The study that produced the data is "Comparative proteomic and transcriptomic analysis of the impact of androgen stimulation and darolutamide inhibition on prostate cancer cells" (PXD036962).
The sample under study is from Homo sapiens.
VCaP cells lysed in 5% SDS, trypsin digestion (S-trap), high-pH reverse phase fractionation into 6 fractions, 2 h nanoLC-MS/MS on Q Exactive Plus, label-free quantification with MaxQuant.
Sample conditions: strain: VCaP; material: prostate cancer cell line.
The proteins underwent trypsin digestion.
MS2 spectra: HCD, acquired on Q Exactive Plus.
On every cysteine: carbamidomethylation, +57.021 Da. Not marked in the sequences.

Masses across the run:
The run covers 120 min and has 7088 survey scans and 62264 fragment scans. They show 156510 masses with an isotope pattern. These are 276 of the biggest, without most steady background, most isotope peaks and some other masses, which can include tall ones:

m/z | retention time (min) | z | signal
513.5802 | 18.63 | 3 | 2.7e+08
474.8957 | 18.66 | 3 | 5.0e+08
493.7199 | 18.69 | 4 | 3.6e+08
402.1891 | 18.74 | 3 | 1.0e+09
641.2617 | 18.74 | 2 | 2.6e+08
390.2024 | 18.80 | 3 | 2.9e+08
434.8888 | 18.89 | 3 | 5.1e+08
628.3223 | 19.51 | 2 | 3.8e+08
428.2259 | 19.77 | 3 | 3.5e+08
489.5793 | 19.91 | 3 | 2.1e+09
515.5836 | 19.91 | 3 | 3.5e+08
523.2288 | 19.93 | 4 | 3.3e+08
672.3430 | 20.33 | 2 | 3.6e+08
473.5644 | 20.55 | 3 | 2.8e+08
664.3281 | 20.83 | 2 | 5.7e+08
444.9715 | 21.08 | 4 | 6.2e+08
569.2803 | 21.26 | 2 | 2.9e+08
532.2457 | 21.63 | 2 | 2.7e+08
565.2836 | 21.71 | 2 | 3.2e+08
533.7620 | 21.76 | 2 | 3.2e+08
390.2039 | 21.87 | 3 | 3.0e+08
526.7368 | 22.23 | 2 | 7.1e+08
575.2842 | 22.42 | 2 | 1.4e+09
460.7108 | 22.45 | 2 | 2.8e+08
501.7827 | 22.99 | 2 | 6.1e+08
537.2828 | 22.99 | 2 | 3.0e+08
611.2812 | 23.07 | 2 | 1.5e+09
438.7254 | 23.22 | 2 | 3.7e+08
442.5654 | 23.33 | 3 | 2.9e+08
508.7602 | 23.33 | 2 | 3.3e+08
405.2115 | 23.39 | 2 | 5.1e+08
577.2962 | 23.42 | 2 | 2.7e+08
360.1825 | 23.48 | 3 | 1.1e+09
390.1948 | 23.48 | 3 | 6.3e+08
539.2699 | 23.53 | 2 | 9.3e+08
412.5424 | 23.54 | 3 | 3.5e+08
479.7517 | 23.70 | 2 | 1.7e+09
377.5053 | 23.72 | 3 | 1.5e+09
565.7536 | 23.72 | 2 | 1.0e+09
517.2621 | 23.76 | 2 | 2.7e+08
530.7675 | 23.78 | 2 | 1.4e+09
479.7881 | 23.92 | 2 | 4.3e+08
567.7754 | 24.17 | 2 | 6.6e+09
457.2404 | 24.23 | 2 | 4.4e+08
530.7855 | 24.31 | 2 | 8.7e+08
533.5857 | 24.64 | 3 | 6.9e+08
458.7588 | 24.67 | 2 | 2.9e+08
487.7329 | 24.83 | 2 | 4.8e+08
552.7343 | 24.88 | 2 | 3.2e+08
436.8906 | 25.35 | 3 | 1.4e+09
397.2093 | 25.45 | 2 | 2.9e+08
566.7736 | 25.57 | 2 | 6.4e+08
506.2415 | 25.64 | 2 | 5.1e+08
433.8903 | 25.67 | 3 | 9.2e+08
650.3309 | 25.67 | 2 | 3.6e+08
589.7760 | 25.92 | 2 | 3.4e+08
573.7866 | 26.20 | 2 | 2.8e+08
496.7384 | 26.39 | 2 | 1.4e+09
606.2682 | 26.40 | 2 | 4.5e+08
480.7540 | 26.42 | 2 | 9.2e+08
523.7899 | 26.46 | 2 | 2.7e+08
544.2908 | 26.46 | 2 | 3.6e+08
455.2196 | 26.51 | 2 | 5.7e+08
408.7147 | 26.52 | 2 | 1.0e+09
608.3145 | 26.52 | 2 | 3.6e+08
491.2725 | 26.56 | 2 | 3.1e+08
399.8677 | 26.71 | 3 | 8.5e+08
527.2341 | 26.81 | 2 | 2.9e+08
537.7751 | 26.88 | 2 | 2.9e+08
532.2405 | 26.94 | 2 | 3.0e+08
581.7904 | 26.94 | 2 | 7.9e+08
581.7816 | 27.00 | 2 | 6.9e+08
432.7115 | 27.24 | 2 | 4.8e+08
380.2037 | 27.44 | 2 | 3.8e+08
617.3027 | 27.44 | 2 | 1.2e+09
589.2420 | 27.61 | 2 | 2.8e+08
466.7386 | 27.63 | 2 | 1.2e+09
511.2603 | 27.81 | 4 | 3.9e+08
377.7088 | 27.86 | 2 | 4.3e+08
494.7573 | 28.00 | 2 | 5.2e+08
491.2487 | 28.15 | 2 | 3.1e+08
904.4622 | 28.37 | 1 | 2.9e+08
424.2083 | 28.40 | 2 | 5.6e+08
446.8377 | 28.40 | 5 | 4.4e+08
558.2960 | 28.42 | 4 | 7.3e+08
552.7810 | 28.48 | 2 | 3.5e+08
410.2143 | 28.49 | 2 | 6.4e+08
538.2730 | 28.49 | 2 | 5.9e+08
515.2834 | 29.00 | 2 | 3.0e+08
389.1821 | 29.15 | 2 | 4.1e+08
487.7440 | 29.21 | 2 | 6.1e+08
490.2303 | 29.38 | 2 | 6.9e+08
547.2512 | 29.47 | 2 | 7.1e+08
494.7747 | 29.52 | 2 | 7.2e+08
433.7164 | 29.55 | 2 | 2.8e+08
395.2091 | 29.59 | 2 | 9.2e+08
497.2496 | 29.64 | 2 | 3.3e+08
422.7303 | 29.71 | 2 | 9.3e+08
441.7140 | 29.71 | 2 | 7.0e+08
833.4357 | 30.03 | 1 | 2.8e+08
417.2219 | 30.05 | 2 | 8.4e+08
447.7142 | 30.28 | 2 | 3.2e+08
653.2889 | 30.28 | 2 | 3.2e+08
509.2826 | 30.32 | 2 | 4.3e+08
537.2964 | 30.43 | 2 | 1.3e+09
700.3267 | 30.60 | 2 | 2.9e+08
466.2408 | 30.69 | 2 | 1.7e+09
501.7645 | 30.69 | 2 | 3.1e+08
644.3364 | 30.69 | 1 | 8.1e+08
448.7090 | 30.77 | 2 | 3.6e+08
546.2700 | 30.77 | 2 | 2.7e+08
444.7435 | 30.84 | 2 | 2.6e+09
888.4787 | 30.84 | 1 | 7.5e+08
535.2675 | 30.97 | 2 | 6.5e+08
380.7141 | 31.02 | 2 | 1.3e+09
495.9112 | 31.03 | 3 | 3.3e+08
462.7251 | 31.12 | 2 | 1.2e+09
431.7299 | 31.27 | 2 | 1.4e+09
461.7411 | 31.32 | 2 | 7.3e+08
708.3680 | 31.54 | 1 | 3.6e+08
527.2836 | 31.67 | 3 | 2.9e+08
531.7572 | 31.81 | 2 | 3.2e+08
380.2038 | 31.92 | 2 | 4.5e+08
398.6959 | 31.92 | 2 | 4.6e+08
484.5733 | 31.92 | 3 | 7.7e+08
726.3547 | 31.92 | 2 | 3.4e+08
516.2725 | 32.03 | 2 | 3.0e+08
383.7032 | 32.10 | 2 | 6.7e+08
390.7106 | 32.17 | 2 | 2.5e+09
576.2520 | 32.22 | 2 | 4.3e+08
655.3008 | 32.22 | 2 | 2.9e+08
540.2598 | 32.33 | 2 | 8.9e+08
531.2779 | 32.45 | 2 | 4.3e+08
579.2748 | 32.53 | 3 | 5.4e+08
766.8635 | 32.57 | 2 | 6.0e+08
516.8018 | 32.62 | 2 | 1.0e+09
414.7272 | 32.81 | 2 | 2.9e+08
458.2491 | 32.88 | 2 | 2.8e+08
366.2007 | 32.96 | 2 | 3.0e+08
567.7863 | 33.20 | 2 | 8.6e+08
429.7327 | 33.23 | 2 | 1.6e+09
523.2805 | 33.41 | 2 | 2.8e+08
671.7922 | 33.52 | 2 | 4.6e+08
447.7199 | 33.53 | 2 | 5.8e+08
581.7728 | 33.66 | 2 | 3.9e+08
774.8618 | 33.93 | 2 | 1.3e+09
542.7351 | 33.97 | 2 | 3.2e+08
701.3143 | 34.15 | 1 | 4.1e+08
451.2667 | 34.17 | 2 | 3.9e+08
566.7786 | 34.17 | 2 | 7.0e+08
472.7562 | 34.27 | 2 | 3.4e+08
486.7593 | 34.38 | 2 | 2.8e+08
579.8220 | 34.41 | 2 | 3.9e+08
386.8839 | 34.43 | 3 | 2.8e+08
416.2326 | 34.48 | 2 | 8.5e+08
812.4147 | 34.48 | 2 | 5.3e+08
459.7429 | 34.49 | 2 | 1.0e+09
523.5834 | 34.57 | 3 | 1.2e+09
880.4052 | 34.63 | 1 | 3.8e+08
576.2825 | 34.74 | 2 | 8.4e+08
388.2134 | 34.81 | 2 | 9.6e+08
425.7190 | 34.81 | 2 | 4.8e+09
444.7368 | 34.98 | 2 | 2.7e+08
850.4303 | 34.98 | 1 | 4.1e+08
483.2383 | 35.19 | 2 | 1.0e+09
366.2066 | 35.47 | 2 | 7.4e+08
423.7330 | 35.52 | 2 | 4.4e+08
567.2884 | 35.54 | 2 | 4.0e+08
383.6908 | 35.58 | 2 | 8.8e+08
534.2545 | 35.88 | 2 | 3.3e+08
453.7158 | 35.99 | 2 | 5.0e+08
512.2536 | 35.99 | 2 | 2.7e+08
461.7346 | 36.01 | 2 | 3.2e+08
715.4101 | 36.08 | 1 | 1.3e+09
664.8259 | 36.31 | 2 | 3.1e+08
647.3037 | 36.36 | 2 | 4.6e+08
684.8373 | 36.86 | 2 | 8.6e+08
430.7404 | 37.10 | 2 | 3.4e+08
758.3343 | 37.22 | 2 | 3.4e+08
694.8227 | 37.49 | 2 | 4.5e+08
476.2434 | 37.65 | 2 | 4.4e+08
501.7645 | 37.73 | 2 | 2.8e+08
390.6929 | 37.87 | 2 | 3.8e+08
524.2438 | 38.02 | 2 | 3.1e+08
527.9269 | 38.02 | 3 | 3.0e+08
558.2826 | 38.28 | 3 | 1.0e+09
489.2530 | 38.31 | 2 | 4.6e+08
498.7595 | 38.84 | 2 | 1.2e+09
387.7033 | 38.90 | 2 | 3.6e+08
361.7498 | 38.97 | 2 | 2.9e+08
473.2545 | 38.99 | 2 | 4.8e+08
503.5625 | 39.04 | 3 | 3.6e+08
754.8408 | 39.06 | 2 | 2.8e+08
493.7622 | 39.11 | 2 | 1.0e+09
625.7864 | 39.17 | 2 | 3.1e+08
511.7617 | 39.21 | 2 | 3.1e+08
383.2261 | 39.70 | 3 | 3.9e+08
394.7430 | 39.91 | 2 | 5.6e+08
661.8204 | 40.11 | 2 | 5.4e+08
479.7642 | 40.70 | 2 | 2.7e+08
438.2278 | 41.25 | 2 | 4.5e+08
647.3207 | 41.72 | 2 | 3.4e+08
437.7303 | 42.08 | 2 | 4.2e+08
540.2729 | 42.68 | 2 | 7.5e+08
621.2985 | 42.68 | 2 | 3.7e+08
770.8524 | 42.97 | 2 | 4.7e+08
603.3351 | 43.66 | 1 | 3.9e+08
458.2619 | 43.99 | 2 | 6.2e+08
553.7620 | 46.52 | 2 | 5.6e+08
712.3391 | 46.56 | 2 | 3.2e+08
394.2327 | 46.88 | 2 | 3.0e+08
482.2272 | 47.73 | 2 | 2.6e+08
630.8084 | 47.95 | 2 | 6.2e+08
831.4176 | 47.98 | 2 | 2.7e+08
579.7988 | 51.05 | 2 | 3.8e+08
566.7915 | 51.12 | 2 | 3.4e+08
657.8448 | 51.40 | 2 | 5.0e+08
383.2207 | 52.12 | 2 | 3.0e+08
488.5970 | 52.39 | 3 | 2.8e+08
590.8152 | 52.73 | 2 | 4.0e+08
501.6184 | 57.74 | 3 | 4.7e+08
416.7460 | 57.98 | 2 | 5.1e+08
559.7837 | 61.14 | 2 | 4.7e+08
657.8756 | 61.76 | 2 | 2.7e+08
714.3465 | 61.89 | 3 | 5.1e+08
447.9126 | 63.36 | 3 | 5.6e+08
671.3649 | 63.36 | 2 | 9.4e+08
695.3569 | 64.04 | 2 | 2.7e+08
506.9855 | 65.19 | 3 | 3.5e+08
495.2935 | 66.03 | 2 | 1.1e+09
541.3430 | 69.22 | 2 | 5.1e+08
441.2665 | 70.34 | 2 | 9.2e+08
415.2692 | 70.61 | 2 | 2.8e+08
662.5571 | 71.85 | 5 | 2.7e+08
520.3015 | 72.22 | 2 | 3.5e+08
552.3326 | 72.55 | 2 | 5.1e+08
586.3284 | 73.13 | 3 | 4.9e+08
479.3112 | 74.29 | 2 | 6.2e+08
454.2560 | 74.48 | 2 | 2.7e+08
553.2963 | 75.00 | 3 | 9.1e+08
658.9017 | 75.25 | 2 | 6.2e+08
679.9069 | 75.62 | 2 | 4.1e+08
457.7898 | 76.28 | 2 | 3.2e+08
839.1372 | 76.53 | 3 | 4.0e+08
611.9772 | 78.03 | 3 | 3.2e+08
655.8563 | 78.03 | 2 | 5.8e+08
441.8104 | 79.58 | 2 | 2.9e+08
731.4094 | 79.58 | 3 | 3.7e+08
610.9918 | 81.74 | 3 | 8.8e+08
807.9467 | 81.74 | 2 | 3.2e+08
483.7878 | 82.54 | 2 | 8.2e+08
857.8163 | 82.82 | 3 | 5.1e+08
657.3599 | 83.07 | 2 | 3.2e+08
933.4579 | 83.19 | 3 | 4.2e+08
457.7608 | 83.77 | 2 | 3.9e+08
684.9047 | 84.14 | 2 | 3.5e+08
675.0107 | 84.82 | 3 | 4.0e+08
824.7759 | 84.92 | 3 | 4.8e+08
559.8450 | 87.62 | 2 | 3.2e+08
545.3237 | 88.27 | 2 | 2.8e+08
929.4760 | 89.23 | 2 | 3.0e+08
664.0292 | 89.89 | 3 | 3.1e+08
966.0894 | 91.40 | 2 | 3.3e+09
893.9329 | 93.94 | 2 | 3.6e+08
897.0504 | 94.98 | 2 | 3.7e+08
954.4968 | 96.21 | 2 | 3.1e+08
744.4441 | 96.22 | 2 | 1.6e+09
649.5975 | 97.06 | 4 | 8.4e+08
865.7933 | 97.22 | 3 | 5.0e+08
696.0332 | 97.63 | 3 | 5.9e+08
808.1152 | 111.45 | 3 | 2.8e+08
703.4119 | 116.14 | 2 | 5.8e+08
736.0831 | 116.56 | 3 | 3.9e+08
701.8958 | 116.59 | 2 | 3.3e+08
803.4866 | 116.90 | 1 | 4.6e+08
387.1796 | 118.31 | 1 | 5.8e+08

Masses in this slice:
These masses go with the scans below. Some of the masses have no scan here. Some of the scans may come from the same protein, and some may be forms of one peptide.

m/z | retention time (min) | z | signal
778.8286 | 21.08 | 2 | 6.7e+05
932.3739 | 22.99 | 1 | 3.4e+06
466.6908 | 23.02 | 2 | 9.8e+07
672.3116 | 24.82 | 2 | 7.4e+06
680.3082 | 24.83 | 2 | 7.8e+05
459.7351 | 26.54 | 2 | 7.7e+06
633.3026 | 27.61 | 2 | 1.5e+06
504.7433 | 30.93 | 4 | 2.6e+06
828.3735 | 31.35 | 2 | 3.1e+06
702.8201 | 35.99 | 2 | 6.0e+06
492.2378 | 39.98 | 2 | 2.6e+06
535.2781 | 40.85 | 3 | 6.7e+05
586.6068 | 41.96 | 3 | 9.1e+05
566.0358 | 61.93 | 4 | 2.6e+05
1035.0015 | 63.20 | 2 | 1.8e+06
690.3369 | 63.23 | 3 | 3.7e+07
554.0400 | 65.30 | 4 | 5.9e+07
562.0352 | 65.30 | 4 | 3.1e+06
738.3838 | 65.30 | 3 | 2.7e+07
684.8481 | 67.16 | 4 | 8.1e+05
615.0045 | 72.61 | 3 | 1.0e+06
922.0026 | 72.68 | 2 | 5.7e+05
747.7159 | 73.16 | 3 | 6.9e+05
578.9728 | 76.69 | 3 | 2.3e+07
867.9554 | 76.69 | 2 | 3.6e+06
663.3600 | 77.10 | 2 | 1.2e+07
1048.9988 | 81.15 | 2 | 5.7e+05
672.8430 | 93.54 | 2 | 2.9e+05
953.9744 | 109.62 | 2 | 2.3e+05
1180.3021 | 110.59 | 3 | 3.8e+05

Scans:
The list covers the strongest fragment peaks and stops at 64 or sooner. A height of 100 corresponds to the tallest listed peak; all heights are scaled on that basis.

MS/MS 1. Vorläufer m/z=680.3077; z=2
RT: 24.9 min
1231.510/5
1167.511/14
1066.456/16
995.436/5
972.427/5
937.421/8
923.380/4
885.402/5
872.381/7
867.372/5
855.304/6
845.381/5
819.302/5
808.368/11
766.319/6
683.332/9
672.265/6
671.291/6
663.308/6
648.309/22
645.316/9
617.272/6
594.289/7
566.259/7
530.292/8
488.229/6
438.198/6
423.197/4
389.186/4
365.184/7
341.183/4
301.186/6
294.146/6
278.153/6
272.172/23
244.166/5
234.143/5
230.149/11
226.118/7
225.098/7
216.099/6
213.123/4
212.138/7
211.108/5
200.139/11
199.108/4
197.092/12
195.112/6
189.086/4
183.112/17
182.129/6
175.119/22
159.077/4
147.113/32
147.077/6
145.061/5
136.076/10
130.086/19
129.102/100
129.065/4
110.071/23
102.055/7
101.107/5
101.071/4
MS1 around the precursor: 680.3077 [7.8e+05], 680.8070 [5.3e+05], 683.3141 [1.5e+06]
Marked peaks:
- y1, 147.113
- y2, 294.146
- y3, 365.184
- y5, 594.289
- y7, 872.381
- y10, 1231.510
- b2, 230.149
- b4, 488.229
- b6, 766.319
- b7, 867.372
- b8, 995.436
- b9, 1066.456
- y1-H2O, 129.102
- y1-NH3, 130.086
- y3-CH4SO, 301.186
- y5-CH4SO, 530.292
- y6-CH4SO, 645.316
- y8-CH4SO, 937.421
- y10-CH4SO, 1167.511
- b2-H2O, 212.138
- b2-NH3, 213.123
- b3-H2O, 341.183
- a1, 101.107
- precursor-CH4SO++, 648.309
- precursor-H2O++, 671.291
- imm(Q), 101.071
- imm(E), 102.055
- imm(Y), 136.076
Peptide candidates:
#1 KTEEYDTQAM(+15.99)K | high

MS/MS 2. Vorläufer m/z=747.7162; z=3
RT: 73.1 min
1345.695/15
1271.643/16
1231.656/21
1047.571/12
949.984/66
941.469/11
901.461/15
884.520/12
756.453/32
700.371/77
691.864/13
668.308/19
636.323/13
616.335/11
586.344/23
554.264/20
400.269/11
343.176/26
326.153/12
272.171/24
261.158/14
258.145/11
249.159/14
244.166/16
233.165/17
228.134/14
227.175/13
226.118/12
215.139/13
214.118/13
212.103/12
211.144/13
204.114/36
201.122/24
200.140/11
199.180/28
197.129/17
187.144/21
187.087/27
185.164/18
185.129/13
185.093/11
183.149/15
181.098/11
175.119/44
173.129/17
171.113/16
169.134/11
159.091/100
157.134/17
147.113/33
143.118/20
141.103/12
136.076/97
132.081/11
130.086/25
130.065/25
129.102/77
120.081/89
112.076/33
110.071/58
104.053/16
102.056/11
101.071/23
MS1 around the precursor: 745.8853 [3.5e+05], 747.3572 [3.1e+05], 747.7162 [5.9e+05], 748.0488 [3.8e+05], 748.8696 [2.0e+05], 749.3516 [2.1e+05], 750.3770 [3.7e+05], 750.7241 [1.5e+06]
Marked peaks:
- y1, 175.119
- y2, 272.171
- y3, 400.269
- y4, 586.344
- y6, 756.453
- y7, 884.520
- y8, 1047.571
- y10, 1231.656
- y10++, 616.335
- y11, 1345.695
- y15++, 901.461
- y16++, 949.984
- b2, 343.176
- b9++, 554.264
- y16-NH3++, 941.469
- b2-NH3, 326.153
- b3-NH3++, 212.103
- a1, 187.087
- int(PPMIDN), 668.308
- imm(Q), 101.071
- imm(M), 104.053
- imm(Y), 136.076
- imm(W), 159.091
Peptide candidates:
#1 (+27.99)-WKPPMIDNPSYQGIWKPR | fairly high

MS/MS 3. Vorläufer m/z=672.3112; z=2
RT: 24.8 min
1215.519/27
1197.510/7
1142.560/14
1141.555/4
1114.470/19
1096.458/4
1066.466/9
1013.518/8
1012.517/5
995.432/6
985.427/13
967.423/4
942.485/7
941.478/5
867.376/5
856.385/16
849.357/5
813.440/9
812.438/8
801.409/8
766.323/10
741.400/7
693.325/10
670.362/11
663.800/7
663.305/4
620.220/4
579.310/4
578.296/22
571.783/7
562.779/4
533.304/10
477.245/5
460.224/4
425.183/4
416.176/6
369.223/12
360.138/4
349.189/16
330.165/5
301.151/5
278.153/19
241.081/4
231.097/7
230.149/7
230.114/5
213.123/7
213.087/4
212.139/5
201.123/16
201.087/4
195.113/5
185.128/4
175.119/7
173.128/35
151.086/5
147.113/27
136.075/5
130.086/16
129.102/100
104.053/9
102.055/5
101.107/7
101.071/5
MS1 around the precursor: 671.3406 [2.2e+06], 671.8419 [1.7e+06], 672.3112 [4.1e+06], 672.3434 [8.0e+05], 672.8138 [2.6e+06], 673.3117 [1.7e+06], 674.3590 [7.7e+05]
Relative to scan 1, this peptide measures about 15.99 Da lighter. Recurring here: that scan's b2, b6, b7, b8, b9 and y1. Moved by the same mass: scan 1's y2 to 278.153, y3 to 349.189, y5 to 578.296, y7 to 856.385, y10 to 1215.519.
Marked peaks:
- y1, 147.113
- y2, 278.153
- y3, 349.189
- y4, 477.245
- y5, 578.296
- y6, 693.325
- y7, 856.385
- y8, 985.427
- y9, 1114.470
- y10, 1215.519
- b2, 230.149
- b6, 766.323
- b7, 867.376
- b8, 995.432
- b9, 1066.466
- b10, 1197.510
- y1-H2O, 129.102
- y1-NH3, 130.086
- y4-NH3, 460.224
- y8-H2O, 967.423
- y9-H2O, 1096.458
- b2-H2O, 212.139
- b2-NH3, 213.123
- b7-H2O, 849.357
- b7-H2O++, 425.183
- a1, 101.107
- precursor-H2O++, 663.305
- precursor-NH3++, 663.800
- int(TE-H2O), 213.087
- int(TQ), 230.114
- int(TE), 231.097
- int(TQA), 301.151
- int(TEE), 360.138
- int(DTQA), 416.176
- imm(Q), 101.071
- imm(E), 102.055
- imm(M), 104.053
- imm(Y), 136.075
Peptide candidates:
#1 KTEEYDTQAMK | high

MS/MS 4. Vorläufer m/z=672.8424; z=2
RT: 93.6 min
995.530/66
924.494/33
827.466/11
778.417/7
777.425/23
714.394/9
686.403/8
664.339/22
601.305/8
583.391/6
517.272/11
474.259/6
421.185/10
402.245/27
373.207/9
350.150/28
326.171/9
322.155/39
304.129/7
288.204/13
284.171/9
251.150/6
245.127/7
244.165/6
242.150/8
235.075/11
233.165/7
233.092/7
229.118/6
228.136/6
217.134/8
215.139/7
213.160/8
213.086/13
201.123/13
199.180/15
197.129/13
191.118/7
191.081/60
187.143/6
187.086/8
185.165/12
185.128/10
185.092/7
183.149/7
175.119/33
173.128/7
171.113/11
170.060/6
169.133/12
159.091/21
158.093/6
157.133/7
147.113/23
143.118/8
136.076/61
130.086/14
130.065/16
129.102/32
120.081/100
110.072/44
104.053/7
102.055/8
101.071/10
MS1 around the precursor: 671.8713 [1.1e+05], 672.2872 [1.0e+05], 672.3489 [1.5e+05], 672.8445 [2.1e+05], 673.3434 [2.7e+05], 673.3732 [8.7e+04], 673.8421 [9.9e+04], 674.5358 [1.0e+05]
Marked peaks:
- y1, 175.119
- y2, 288.204
- y3, 402.245
- y4, 517.272
- y5, 664.339
- y6, 777.425
- y7, 924.494
- y8, 995.530
- b2, 350.150
- b3, 421.185
- y1-NH3, 158.093
- a2, 322.155
- int(NL), 228.136
- imm(F), 120.081
- imm(Y), 136.076
- imm(W), 159.091
Peptide candidates:
#1 YWAFLFDNLR | high

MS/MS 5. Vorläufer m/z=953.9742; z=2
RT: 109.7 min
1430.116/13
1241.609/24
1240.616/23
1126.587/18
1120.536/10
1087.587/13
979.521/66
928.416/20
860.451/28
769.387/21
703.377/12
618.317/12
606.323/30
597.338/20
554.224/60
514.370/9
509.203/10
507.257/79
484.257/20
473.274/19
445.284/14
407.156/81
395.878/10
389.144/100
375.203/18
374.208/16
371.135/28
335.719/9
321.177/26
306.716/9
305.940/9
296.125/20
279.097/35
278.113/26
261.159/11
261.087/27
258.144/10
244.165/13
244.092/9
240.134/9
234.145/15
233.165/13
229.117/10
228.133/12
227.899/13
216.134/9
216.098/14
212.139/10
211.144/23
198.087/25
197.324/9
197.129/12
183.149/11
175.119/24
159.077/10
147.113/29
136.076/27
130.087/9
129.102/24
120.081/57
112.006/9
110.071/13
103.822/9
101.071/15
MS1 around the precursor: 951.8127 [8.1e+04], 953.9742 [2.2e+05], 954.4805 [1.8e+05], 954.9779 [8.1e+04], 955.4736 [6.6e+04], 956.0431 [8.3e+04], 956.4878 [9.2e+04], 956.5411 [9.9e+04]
Marked peaks:
- y1, 147.113
- y2, 234.145
- y3, 321.177
- y4, 507.257
- y5, 606.323
- y6, 769.387
- y8, 979.521
- y9, 1126.587
- b2, 279.097
- b3, 407.156
- b4, 554.224
- b7, 928.416
- y1-H2O, 129.102
- y1-NH3, 130.087
- y2-H2O, 216.134
- b2-H2O, 261.087
- b3-H2O, 389.144
- b9-H2O, 1120.536
- int(PI-CO), 183.149
- int(SQ-H2O), 198.087
- int(PI), 211.144
- int(SQ), 216.098
- int(IN), 228.133
- int(FI-CO), 233.165
- int(FI), 261.159
- int(PIY), 374.208
- int(FIN), 375.203
- int(PIYV), 473.274
- imm(Q), 101.071
- imm(F), 120.081
- imm(Y), 136.076
Peptide candidates:
#1 (+27.99)-YSQFINFPIYVWSSK | fairly high

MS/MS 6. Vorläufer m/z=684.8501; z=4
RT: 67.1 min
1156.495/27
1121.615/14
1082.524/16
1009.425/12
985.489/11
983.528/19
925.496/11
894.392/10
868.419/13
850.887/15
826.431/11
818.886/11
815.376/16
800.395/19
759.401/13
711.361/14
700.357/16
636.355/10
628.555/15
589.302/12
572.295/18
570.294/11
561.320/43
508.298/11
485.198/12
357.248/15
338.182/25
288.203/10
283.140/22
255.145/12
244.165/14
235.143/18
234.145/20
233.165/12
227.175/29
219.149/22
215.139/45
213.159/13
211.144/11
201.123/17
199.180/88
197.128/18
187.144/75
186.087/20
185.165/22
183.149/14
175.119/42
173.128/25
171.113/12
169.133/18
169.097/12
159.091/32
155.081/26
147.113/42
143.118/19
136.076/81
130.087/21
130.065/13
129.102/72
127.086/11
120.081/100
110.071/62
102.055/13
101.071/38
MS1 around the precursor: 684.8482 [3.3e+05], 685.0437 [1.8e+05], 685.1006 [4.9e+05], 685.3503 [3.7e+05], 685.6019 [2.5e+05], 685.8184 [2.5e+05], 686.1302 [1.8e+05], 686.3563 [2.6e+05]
Marked peaks:
- y1, 175.119
- y2, 288.203
- y4, 572.295
- y5, 700.357
- y12++, 815.376
- y13++, 850.887
- b2, 227.175
- b7, 711.361
- y4-CH4SO, 508.298
- y5-CH4SO, 636.355
- y13-CH4SO++, 818.886
- a2, 199.180
- int(PGQ), 283.140
- int(PGQSD), 485.198
- imm(Q), 101.071
- imm(H), 110.071
- imm(Y), 136.076
- imm(W), 159.091
Peptide candidates:
#1 LLPGQSDLLVAHNTWNNYQHM(+15.99)LR | fairly high

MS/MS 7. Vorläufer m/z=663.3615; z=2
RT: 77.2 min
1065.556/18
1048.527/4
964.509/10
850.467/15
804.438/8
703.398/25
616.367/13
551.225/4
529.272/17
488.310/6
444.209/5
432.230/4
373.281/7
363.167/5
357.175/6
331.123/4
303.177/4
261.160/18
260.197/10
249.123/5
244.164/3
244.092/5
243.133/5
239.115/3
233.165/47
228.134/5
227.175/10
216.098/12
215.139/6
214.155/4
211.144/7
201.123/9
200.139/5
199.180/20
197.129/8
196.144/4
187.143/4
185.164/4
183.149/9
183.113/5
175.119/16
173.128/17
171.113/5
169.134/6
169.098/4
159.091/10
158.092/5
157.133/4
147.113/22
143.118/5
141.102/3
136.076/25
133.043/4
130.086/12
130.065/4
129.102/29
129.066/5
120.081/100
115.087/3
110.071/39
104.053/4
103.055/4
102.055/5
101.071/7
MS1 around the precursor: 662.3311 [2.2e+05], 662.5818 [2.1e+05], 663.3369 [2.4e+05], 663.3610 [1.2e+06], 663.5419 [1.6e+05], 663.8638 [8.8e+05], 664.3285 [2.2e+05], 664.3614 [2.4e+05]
Marked peaks:
- y1, 147.113
- y2, 260.197
- y3, 373.281
- y4, 488.310
- y6, 616.367
- y7, 703.398
- y8, 850.467
- y9, 964.509
- y10, 1065.556
- b2, 261.160
- y1-H2O, 129.102
- y1-NH3, 130.086
- a2, 233.165
- int(GA-CO), 101.071
- int(GA), 129.066
- int(LL-CO), 199.180
- int(TN), 216.098
- int(LL), 227.175
- int(GAD), 244.092
- int(FT), 249.123
- int(SGAD), 331.123
- int(GADL), 357.175
- int(FTN), 363.167
- imm(F), 120.081
Peptide candidates:
#1 LFTNFSGADLLK | high

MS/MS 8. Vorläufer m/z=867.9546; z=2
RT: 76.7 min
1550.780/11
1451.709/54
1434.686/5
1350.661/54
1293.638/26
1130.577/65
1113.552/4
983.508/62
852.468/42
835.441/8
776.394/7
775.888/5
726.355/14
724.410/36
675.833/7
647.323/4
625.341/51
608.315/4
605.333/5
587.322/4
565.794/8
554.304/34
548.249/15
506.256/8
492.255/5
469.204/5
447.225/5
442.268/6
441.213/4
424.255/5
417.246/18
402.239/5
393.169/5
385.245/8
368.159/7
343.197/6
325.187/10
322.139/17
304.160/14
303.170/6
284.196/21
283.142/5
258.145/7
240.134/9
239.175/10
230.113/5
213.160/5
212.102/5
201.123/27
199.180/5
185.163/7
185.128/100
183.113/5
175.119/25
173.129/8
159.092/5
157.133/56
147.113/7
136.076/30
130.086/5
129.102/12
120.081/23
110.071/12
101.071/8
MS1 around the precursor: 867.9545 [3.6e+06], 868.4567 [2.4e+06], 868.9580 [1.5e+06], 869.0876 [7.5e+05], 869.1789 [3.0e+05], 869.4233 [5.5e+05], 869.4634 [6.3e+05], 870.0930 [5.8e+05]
Marked peaks:
- y1, 175.119
- y2, 304.160
- y3, 417.246
- y4, 554.304
- y5, 625.341
- y6, 724.410
- y7, 852.468
- y8, 983.508
- y8++, 492.255
- y9, 1130.577
- y9++, 565.794
- y10, 1293.638
- y10++, 647.323
- y11, 1350.661
- y11++, 675.833
- y12, 1451.709
- y12++, 726.355
- y13, 1550.780
- y13++, 775.888
- b2, 185.128
- b3, 284.196
- b4, 385.245
- b5, 442.268
- b6, 605.333
- y5-NH3, 608.315
- y7-NH3, 835.441
- y9-NH3, 1113.552
- y12-NH3, 1434.686
- b5-H2O, 424.255
- b6-H2O, 587.322
- a2, 157.133
- int(VT-CO), 173.129
- int(VT-H2O), 183.113
- int(LV-CO), 185.163
- int(VT), 201.123
- int(LV), 213.160
- int(VTG-H2O), 240.134
- int(VTG), 258.145
- int(TGY), 322.139
- int(GYF), 368.159
- int(TGYF), 469.204
- imm(Q), 101.071
- imm(H), 110.071
- imm(F), 120.081
- imm(Y), 136.076
- y13++ 13C, 776.394
Peptide candidates:
#1 ALVTGYFMQVAHLER | high

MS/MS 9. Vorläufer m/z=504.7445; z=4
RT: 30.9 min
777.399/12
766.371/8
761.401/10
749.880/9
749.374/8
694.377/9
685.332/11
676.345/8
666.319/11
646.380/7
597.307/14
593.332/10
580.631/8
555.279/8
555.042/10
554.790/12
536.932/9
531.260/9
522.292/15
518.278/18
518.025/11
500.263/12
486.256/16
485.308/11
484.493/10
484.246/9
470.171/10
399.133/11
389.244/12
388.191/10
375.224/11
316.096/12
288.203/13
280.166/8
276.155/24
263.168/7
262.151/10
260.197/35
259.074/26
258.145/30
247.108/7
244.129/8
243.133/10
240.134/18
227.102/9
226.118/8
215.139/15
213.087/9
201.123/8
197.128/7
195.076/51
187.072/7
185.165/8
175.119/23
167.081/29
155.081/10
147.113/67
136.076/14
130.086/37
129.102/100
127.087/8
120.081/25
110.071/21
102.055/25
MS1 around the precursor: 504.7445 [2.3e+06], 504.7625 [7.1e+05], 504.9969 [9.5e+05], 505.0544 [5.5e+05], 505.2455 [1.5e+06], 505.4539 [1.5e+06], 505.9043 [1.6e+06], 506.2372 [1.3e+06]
Marked peaks:
- y1, 147.113
- y2, 276.155
- y4, 518.278
- y5, 646.380
- y6, 761.401
- y11++, 685.332
- y12++, 749.374
- y14+++, 580.631
- y1-H2O, 129.102
- y1-NH3, 130.086
- y2-H2O, 258.145
- y9-H2O++, 554.790
- y9-NH3++, 555.279
- b2-CH4SO, 213.087
- b2-H2O, 259.074
- a1, 102.055
- int(IEKD), 486.256
- imm(H), 110.071
- y12++ 13C, 749.880
Peptide candidates:
#1 EM(+15.99)IEKDQDHLDKEIEK | high

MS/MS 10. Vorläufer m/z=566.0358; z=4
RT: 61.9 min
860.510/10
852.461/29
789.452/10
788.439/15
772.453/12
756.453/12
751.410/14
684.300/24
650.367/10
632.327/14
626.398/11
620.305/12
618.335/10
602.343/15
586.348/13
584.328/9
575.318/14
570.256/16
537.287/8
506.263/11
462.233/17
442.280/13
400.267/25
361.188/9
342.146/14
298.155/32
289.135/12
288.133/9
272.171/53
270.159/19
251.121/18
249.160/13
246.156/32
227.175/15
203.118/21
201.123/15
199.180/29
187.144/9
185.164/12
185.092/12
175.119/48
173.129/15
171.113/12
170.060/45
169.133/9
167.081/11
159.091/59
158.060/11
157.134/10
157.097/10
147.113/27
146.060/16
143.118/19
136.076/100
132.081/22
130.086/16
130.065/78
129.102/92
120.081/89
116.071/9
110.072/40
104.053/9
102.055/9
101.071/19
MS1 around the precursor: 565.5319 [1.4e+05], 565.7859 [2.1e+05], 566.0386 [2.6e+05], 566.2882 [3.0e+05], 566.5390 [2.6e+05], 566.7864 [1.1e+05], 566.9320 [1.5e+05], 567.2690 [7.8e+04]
Marked peaks:
- y1, 175.119
- y2, 272.171
- y3, 400.267
- y4, 618.335
- y6, 788.439
- y10++, 632.327
- b2-NH3, 298.155
- int(PPM(+15.99)), 342.146
- int(YQGI), 462.233
- int(PPM(+15.99)ID), 570.256
- int(PPM(+15.99)IDN), 684.300
- imm(Q), 101.071
- imm(M), 104.053
- imm(Y), 136.076
- imm(W), 159.091
Peptide candidates:
#1 WKPPM(+15.99)IDNPSYQGIW(+31.99)KPR | very low

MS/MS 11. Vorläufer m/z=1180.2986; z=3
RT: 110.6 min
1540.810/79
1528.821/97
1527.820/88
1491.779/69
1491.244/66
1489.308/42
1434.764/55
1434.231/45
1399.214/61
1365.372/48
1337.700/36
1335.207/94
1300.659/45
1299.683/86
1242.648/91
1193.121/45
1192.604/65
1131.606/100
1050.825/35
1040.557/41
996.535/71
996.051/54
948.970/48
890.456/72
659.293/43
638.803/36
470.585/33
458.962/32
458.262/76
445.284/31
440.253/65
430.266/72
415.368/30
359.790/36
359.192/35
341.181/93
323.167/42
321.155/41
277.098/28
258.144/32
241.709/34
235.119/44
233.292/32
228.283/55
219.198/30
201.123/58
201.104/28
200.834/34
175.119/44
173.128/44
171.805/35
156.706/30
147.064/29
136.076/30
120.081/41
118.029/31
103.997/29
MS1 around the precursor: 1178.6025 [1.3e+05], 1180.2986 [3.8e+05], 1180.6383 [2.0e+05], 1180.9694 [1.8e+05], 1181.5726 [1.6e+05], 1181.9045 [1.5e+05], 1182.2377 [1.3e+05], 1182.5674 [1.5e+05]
Marked peaks:
- y1, 175.119
- y11, 1131.606
- y14, 1527.820
- y18++, 996.051
- y23++, 1242.648
- y26++, 1399.214
- y27++, 1434.764
- y28++, 1491.779
- b2, 201.123
- b4, 359.192
- b5, 458.262
- b4-H2O, 341.181
- b5-H2O, 440.253
- a2, 173.128
- a5, 430.266
- int(TGV), 258.144
- imm(F), 120.081
- y14 13C, 1528.821
Peptide candidates:
#1 SLTGVVNAQ(+0.98)ALTSAFSPHTKPWIGLAEALGTLMR | very low
#2 SLTGVVN(+0.98)AQALTSAFSPHTKPWIGLAEALGTLMR | very low
Localization is not certain.

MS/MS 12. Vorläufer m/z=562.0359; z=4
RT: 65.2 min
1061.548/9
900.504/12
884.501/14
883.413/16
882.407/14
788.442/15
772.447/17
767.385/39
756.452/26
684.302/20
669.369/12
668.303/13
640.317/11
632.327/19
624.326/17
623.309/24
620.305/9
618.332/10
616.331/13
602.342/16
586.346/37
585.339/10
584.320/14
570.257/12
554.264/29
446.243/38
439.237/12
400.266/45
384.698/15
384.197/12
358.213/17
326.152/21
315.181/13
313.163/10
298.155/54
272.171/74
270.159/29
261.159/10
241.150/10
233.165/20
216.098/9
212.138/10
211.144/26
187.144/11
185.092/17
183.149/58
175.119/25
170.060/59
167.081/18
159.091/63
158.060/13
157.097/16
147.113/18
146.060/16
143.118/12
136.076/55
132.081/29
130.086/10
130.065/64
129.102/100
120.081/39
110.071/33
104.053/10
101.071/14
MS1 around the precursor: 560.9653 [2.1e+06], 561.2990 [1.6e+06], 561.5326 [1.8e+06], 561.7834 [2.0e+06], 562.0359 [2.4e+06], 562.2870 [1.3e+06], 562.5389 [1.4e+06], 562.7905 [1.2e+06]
Marked peaks: -
Peptide candidates: none found

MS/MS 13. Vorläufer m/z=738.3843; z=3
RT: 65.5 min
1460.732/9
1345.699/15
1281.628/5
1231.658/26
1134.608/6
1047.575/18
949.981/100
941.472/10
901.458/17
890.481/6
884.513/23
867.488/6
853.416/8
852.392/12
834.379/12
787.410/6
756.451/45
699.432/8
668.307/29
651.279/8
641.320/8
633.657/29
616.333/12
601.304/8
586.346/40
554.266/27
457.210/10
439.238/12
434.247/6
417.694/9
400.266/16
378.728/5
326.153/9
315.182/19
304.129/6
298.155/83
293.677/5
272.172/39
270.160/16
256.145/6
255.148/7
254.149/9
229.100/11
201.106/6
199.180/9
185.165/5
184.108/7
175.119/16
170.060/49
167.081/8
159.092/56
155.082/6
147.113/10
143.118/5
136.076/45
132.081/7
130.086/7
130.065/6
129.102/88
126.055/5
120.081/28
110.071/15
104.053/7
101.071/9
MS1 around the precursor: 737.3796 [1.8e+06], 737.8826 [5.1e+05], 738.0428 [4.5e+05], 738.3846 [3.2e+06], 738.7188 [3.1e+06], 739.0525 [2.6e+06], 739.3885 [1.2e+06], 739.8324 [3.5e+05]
Relative to scan 2, the neutral mass is about 28.00 Da lighter. The peaks in common include that scan's y6, y7, y8, y10, y10++, y11, y15++ and y16++. Moved by the same mass: scan 2's b2 to 315.182.
Marked peaks:
- y1, 175.119
- y2, 272.172
- y3, 400.266
- y4, 586.346
- y4++, 293.677
- y5, 699.432
- y6, 756.451
- y6++, 378.728
- y7, 884.513
- y8, 1047.575
- y9, 1134.608
- y10, 1231.658
- y10++, 616.333
- y11, 1345.699
- y12, 1460.732
- y13++, 787.410
- y15++, 901.458
- y15+++, 601.304
- y16++, 949.981
- y16+++, 633.657
- b2, 315.182
- b4++, 255.148
- y7-NH3, 867.488
- y7-NH3++, 434.247
- y16-NH3++, 941.472
- b2-NH3, 298.155
- int(PM-CO), 201.106
- int(PM), 229.100
- int(PPM), 326.153
- int(PPMI), 439.238
- int(PMID), 457.210
- int(PPMID), 554.266
- int(PPMIDN), 668.307
- imm(Q), 101.071
- imm(M), 104.053
- imm(Y), 136.076
- imm(W), 159.092
Peptide candidates:
#1 WKPPMIDNPSYQGIWKPR | high

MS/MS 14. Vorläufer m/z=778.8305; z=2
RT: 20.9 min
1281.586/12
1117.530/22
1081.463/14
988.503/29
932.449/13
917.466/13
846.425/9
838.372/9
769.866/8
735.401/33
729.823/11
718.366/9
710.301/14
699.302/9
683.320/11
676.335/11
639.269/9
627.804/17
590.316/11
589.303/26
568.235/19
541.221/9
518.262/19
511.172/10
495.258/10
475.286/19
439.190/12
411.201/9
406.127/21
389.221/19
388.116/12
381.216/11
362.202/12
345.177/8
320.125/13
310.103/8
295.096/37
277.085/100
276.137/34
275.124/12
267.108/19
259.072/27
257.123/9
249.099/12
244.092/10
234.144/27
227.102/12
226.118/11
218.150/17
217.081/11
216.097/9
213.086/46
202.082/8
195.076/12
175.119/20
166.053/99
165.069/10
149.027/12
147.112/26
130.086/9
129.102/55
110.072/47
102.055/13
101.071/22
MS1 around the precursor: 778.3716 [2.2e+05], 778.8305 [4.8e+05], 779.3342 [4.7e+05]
Marked peaks:
- y1, 166.053
- y2, 295.096
- y4, 511.172
- b2, 276.137
- b3, 389.221
- b4, 518.262
- b5, 589.303
- b6, 676.335
- b8, 932.449
- y2-H2O, 277.085
- y3-H2O, 406.127
- imm(Q), 101.071
- imm(E), 102.055
Peptide candidates:
#1 M(+15.99)KLEASQQNSEEM(+15.99) | high
Likely interfering peptide: TAEHEAAQQDLQSK, charge 2, m/z 778.37; its peaks: y1 147.112, y2 234.144, y3 362.202, b4 439.190, y4 475.286, b5 568.235, y5 590.316, b6 639.269, b8 838.372, y7 846.425, y8 917.466, y9 988.503

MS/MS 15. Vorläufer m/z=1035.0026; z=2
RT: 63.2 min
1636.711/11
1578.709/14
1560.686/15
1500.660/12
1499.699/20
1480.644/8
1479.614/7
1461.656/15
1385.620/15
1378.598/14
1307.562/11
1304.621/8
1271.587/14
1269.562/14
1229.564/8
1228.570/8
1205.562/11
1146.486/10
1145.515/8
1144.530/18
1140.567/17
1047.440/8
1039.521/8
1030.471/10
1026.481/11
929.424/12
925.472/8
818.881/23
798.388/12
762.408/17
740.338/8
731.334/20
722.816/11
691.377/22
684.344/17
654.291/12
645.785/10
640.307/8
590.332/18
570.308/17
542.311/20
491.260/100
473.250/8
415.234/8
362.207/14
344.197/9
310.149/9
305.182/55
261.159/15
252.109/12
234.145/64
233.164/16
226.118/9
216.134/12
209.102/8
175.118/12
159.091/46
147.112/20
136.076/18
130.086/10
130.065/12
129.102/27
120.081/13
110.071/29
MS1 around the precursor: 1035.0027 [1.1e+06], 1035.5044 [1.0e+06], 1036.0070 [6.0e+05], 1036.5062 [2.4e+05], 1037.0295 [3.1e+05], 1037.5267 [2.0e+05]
Marked peaks:
- y1, 147.112
- y2, 234.145
- y3, 305.182
- y4, 491.260
- y5, 590.332
- y6, 691.377
- y7, 762.408
- y8, 925.472
- y9, 1039.521
- y10, 1140.567
- y11, 1271.587
- y13, 1499.699
- y14++, 818.881
- b2, 261.159
- b3, 362.207
- b5, 570.308
- b6, 684.344
- b7, 798.388
- b8, 929.424
- b9, 1030.471
- b10, 1144.530
- b11, 1307.562
- b11++, 654.291
- b12, 1378.598
- b13++, 740.338
- b14, 1578.709
- y1-H2O, 129.102
- y1-NH3, 130.086
- y2-H2O, 216.134
- y4-H2O, 473.250
- b3-H2O, 344.197
- b4-H2O, 415.234
- b11-NH3++, 645.785
- b13-H2O, 1461.656
- b13-H2O++, 731.334
- a2, 233.164
- a5, 542.311
- precursor-NH3++, 1026.481
- int(AH), 209.102
- int(HN), 252.109
- int(TAH), 310.149
- imm(H), 110.071
- imm(F), 120.081
- imm(Y), 136.076
- imm(W), 159.091
Peptide candidates:
#1 LFTAHNNMTNYATVWASK | high

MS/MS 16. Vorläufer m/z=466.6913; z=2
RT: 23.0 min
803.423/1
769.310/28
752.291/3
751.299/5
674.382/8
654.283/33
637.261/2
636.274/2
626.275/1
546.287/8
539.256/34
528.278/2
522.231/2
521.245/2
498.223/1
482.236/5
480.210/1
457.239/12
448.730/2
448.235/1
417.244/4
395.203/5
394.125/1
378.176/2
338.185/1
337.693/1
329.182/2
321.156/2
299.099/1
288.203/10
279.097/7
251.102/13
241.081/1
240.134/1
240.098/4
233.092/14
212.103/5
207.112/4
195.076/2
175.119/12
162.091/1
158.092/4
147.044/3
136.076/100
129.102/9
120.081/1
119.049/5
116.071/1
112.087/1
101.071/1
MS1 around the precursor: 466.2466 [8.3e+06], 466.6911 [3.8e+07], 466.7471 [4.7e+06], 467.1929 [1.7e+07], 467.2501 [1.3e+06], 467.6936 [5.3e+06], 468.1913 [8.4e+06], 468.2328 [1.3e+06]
Marked peaks:
- y1, 175.119
- y2, 338.185
- y3, 395.203
- y4, 482.236
- y5, 539.256
- y6, 654.283
- y7, 769.310
- b2, 279.097
- b3, 394.125
- y1-NH3, 158.092
- y2-NH3, 321.156
- y3-NH3, 378.176
- y5-H2O, 521.245
- y5-NH3, 522.231
- y6-H2O, 636.274
- y6-NH3, 637.261
- y7-H2O, 751.299
- a2, 251.102
- imm(R-NH3), 112.087
- imm(Y), 136.076
Peptide candidates:
#1 YDN(+0.98)GSGYR | high

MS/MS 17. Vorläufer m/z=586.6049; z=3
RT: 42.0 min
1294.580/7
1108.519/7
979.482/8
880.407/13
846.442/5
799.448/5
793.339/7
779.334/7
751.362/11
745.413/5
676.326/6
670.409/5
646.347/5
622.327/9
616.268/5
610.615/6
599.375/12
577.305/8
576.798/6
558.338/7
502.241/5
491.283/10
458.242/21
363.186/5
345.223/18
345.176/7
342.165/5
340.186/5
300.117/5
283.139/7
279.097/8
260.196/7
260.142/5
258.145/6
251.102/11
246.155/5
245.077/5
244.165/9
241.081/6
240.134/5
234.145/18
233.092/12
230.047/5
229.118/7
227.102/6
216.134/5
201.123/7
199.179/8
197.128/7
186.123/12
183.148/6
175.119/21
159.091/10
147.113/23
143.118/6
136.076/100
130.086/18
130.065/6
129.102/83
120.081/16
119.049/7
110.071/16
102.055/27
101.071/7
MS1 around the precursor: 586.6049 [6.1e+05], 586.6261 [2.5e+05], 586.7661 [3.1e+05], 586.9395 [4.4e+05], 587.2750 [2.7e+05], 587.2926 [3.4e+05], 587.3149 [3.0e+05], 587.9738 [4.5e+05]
Marked peaks:
- y1, 147.113
- y2, 234.145
- y3, 363.186
- y4, 491.283
- y5, 622.327
- y6, 751.362
- y7, 880.407
- y8, 979.482
- y9, 1108.519
- b2, 279.097
- b6, 779.334
- y1-H2O, 129.102
- y1-NH3, 130.086
- y2-H2O, 216.134
- y3-H2O, 345.176
- a2, 251.102
- imm(E), 102.055
- imm(Y), 136.076
- imm(W), 159.091
Peptide candidates:
#1 YDGKWEVEEMKESK | high

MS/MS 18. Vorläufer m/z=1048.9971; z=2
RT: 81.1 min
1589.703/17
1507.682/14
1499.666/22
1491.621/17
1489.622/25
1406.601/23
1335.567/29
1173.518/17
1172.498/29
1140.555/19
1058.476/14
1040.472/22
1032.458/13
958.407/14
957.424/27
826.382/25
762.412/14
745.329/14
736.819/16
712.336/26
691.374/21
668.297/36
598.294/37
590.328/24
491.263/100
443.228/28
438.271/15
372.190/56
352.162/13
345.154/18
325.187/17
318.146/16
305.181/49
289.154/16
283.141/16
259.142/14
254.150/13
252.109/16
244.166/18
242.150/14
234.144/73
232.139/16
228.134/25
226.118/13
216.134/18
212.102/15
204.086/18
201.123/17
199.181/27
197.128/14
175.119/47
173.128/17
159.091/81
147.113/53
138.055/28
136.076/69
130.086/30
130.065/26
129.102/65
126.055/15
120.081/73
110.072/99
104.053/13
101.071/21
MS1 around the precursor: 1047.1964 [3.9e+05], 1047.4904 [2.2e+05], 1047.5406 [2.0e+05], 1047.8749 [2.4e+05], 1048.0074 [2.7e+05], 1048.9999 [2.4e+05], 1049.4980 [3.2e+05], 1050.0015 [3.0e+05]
Compared with scan 15, the neutral mass is about 27.99 Da heavier. The peaks in common include scan 15's y1, y2, y3, y4, y5, y6, y7 and y10. Shifted by that mass: scan 15's b2 to 289.154, b5 to 598.294, b6 to 712.336, b7 to 826.382, b8 to 957.424.
Marked peaks:
- y1, 147.113
- y2, 234.144
- y3, 305.181
- y4, 491.263
- y5, 590.328
- y6, 691.374
- y7, 762.412
- y10, 1140.555
- y13, 1499.666
- b2, 289.154
- b5, 598.294
- b6, 712.336
- b7, 826.382
- b8, 957.424
- b9, 1058.476
- b10, 1172.498
- b11, 1335.567
- b11++, 668.297
- b12, 1406.601
- b13, 1507.682
- y1-H2O, 129.102
- y1-NH3, 130.086
- y2-H2O, 216.134
- b3-H2O, 372.190
- b4-H2O, 443.228
- b13-H2O++, 745.329
- b14-NH3, 1589.703
- precursor-NH3++, 1040.472
- int(TV-CO), 173.128
- int(TV), 201.123
- int(HN), 252.109
- int(WAS), 345.154
- imm(M), 104.053
- imm(H), 110.072
- imm(F), 120.081
- imm(Y), 136.076
- imm(W), 159.091
Peptide candidates:
#1 (+27.99)-LFTAHNNMTNYATVWASK | fairly high

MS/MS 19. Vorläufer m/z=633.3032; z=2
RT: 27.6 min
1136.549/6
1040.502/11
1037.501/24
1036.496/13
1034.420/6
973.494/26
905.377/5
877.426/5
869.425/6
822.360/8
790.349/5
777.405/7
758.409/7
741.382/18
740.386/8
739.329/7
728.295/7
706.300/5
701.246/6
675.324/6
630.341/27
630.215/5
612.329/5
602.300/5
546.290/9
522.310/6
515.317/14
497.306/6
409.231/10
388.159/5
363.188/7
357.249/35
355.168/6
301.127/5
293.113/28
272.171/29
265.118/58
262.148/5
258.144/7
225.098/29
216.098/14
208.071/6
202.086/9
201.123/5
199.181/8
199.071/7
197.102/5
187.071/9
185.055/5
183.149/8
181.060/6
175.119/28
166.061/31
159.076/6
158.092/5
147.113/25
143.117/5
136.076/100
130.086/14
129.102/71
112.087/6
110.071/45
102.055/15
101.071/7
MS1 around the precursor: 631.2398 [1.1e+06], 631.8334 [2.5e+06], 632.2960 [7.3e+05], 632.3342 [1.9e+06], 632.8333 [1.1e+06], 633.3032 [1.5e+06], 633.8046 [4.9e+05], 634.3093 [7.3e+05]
Marked peaks:
- y1, 147.113
- y3, 357.249
- y5, 515.317
- y6, 630.341
- y7, 758.409
- y9, 973.494
- b2, 293.113
- y1-H2O, 129.102
- y1-NH3, 130.086
- y5-H2O, 497.306
- y6-H2O, 612.329
- y7-H2O, 740.386
- y7-NH3, 741.382
- a2, 265.118
- int(GT), 159.076
- int(SQ), 216.098
- imm(Q), 101.071
- imm(E), 102.055
- imm(Y), 136.076
Peptide candidates:
#1 YESQQN(+0.98)GTPLK | high

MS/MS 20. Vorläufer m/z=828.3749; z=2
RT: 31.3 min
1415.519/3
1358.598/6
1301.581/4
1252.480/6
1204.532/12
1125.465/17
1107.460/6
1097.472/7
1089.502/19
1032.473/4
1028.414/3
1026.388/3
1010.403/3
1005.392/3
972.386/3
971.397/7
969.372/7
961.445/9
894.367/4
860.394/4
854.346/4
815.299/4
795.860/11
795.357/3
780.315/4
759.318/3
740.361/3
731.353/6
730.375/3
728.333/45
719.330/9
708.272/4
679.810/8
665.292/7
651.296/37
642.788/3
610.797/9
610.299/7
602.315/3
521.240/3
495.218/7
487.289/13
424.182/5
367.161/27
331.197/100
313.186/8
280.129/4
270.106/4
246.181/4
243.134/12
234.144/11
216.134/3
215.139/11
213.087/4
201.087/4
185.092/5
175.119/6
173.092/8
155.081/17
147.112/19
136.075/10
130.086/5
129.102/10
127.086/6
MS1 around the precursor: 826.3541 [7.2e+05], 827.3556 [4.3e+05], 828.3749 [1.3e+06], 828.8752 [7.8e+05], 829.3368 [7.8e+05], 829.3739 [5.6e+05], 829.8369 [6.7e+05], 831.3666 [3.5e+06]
Marked peaks: -
Peptide candidates: no peptide assigned

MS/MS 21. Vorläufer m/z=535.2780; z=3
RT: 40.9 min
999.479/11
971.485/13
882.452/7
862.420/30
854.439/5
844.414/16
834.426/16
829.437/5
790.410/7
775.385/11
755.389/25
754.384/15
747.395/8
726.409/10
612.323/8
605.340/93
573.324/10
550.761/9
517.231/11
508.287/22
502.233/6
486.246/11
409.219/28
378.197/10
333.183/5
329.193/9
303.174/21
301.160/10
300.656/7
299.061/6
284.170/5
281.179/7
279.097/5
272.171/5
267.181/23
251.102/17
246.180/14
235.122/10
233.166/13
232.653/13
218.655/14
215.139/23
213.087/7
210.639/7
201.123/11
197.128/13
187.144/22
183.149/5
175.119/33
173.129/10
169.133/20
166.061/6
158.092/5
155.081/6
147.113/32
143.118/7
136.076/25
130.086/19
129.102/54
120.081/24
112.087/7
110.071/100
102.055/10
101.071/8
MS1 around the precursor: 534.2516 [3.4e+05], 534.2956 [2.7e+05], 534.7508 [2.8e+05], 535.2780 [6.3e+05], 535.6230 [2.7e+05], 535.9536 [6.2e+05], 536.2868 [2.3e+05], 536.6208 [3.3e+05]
Marked peaks:
- y1, 175.119
- y3, 409.219
- y4, 508.287
- y5, 605.340
- y5++, 303.174
- y7, 829.437
- b3, 329.193
- b5, 612.323
- b6, 775.385
- b7, 862.420
- b8, 999.479
- y1-NH3, 158.092
- b2-H2O, 155.081
- b7-H2O, 844.414
- a6, 747.395
- a7, 834.426
- a8, 971.485
- int(PV-CO), 169.133
- int(PV), 197.128
- int(YS), 251.102
- imm(H), 110.071
- imm(R-NH3), 112.087
- imm(Y), 136.076
Peptide candidates:
#1 ATRPWYSHPVYAR | high

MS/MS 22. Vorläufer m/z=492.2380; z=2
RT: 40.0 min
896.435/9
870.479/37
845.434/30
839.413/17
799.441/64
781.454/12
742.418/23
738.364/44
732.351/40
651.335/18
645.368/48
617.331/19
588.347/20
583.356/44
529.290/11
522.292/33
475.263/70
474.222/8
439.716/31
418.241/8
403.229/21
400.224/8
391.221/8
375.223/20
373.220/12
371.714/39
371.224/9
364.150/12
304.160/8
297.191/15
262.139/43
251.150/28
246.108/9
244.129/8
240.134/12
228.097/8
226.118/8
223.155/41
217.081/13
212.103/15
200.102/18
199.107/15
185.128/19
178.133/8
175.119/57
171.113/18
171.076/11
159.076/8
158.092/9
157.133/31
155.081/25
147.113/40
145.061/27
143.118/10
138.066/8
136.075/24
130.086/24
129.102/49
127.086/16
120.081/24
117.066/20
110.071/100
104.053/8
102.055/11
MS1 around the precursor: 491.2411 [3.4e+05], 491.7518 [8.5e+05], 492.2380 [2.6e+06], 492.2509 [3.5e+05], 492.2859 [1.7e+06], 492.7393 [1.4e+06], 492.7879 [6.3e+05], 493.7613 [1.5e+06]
Marked peaks:
- y1, 147.113
- y2, 262.139
- y3, 375.223
- y4, 522.292
- y5, 651.335
- y6, 738.364
- y7, 839.413
- y8, 896.435
- b2, 145.061
- b3, 246.108
- y1-H2O, 129.102
- y1-NH3, 130.086
- y2-H2O, 244.129
- y8-H2O++, 439.716
- b3-H2O, 228.097
- a2, 117.066
- int(SEF), 364.150
- imm(E), 102.055
- imm(F), 120.081
Peptide candidates:
#1 SGTSEFLN(+0.98)K | high

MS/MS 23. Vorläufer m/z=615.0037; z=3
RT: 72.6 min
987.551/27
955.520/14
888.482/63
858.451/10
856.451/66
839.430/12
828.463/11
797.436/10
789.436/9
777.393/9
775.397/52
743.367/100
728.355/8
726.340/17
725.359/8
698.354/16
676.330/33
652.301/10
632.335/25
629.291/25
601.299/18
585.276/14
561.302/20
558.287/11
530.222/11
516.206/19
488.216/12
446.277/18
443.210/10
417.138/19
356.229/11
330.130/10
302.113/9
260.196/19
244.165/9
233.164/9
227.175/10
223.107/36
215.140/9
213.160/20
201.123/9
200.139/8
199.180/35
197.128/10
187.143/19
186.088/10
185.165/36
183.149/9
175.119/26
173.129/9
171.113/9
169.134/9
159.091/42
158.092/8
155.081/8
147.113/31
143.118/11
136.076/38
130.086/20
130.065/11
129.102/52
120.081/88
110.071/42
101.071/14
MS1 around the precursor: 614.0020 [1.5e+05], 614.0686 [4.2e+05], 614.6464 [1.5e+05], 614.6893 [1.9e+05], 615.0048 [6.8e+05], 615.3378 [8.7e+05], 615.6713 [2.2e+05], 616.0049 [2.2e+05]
Marked peaks:
- y1, 147.113
- y2, 260.196
- y3, 446.277
- y4, 561.302
- y5, 676.330
- y6, 775.397
- y7, 888.482
- y8, 987.551
- b3, 356.229
- b5, 558.287
- b7, 743.367
- b8, 856.451
- b9, 955.520
- y1-H2O, 129.102
- y1-NH3, 130.086
- b7-H2O, 725.359
- b7-NH3, 726.340
- b8-NH3, 839.430
- int(GQ-CO), 158.092
- int(IV-CO), 185.165
- int(GQ), 186.088
- int(IV), 213.160
- int(DW), 302.113
- int(VDD), 330.130
- int(DDW), 417.138
- int(LVDD), 443.210
- int(VDDW), 516.206
- int(DDWI), 530.222
- imm(Q), 101.071
- imm(W), 159.091
Peptide candidates:
#1 KVQSDGQIVLVDDWIK | high

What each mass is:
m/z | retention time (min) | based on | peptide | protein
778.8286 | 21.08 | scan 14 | M(+15.99)KLEASQQNSEEM(+15.99) | BCL7A
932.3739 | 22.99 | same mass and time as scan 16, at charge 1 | YDN(+0.98)GSGYR | DHX9
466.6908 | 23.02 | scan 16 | YDN(+0.98)GSGYR | DHX9
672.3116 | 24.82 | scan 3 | KTEEYDTQAMK | CLPTM1L
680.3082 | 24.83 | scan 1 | KTEEYDTQAM(+15.99)K | CLPTM1L
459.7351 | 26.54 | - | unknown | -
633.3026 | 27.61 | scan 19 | YESQQN(+0.98)GTPLK | PRRC2B
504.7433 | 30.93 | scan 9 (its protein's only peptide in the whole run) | EM(+15.99)IEKDQDHLDKEIEK | PDRG1 (rests on one peptide)
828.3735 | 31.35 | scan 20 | unknown | -
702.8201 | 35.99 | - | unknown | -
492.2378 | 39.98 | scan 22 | SGTSEFLN(+0.98)K | HSP90B1
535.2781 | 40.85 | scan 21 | ATRPWYSHPVYAR | GEMIN8
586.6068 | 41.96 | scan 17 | YDGKWEVEEMKESK | CANX
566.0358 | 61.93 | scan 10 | WKPPM(+15.99)IDNPSYQGIW(+31.99)KPR (only a guess) | CANX, if the peptide is right
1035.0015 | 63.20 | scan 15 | LFTAHNNMTNYATVWASK | DHX9
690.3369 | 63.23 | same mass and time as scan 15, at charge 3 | LFTAHNNMTNYATVWASK | DHX9
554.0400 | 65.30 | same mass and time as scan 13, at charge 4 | WKPPMIDNPSYQGIWKPR | CANX
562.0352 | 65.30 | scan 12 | unknown | -
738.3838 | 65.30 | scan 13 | WKPPMIDNPSYQGIWKPR | CANX
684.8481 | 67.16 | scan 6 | LLPGQSDLLVAHNTWNNYQHM(+15.99)LR | PLBD2
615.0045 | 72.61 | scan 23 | KVQSDGQIVLVDDWIK | DHX9
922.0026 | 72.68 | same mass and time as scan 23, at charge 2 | KVQSDGQIVLVDDWIK | DHX9
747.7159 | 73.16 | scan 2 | (+27.99)-WKPPMIDNPSYQGIWKPR | CANX
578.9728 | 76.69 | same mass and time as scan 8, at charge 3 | ALVTGYFMQVAHLER | DHX15
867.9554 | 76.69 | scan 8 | ALVTGYFMQVAHLER | DHX15
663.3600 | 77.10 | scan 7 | LFTNFSGADLLK | TFCP2
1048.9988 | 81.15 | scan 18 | (+27.99)-LFTAHNNMTNYATVWASK | DHX9
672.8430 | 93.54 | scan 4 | YWAFLFDNLR | SCAPER
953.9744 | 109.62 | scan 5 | (+27.99)-YSQFINFPIYVWSSK | HSP90B1
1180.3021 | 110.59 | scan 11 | SLTGVVNAQ(+0.98)ALTSAFSPHTKPWIGLAEALGTLMR (only a guess) | PHGDH, if the peptide is right

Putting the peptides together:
- Scans 2, 13 and 17: 2 peptides of Calnexin (CANX, P27824). These scans cover residues 100-113 and 383-400 of its 592 residues. Scan 10 may belong here too.
- Scans 5 and 22: 2 peptides of Endoplasmin (HSP90B1, P14625). These scans cover residues 169-177 and 271-285 of its 803 residues.
- Scans 15, 16, 18 and 23: 3 peptides of ATP-dependent RNA helicase A (DHX9, Q08211). These scans cover residues 738-755, 1074-1089 and 1167-1174 of its 1270 residues.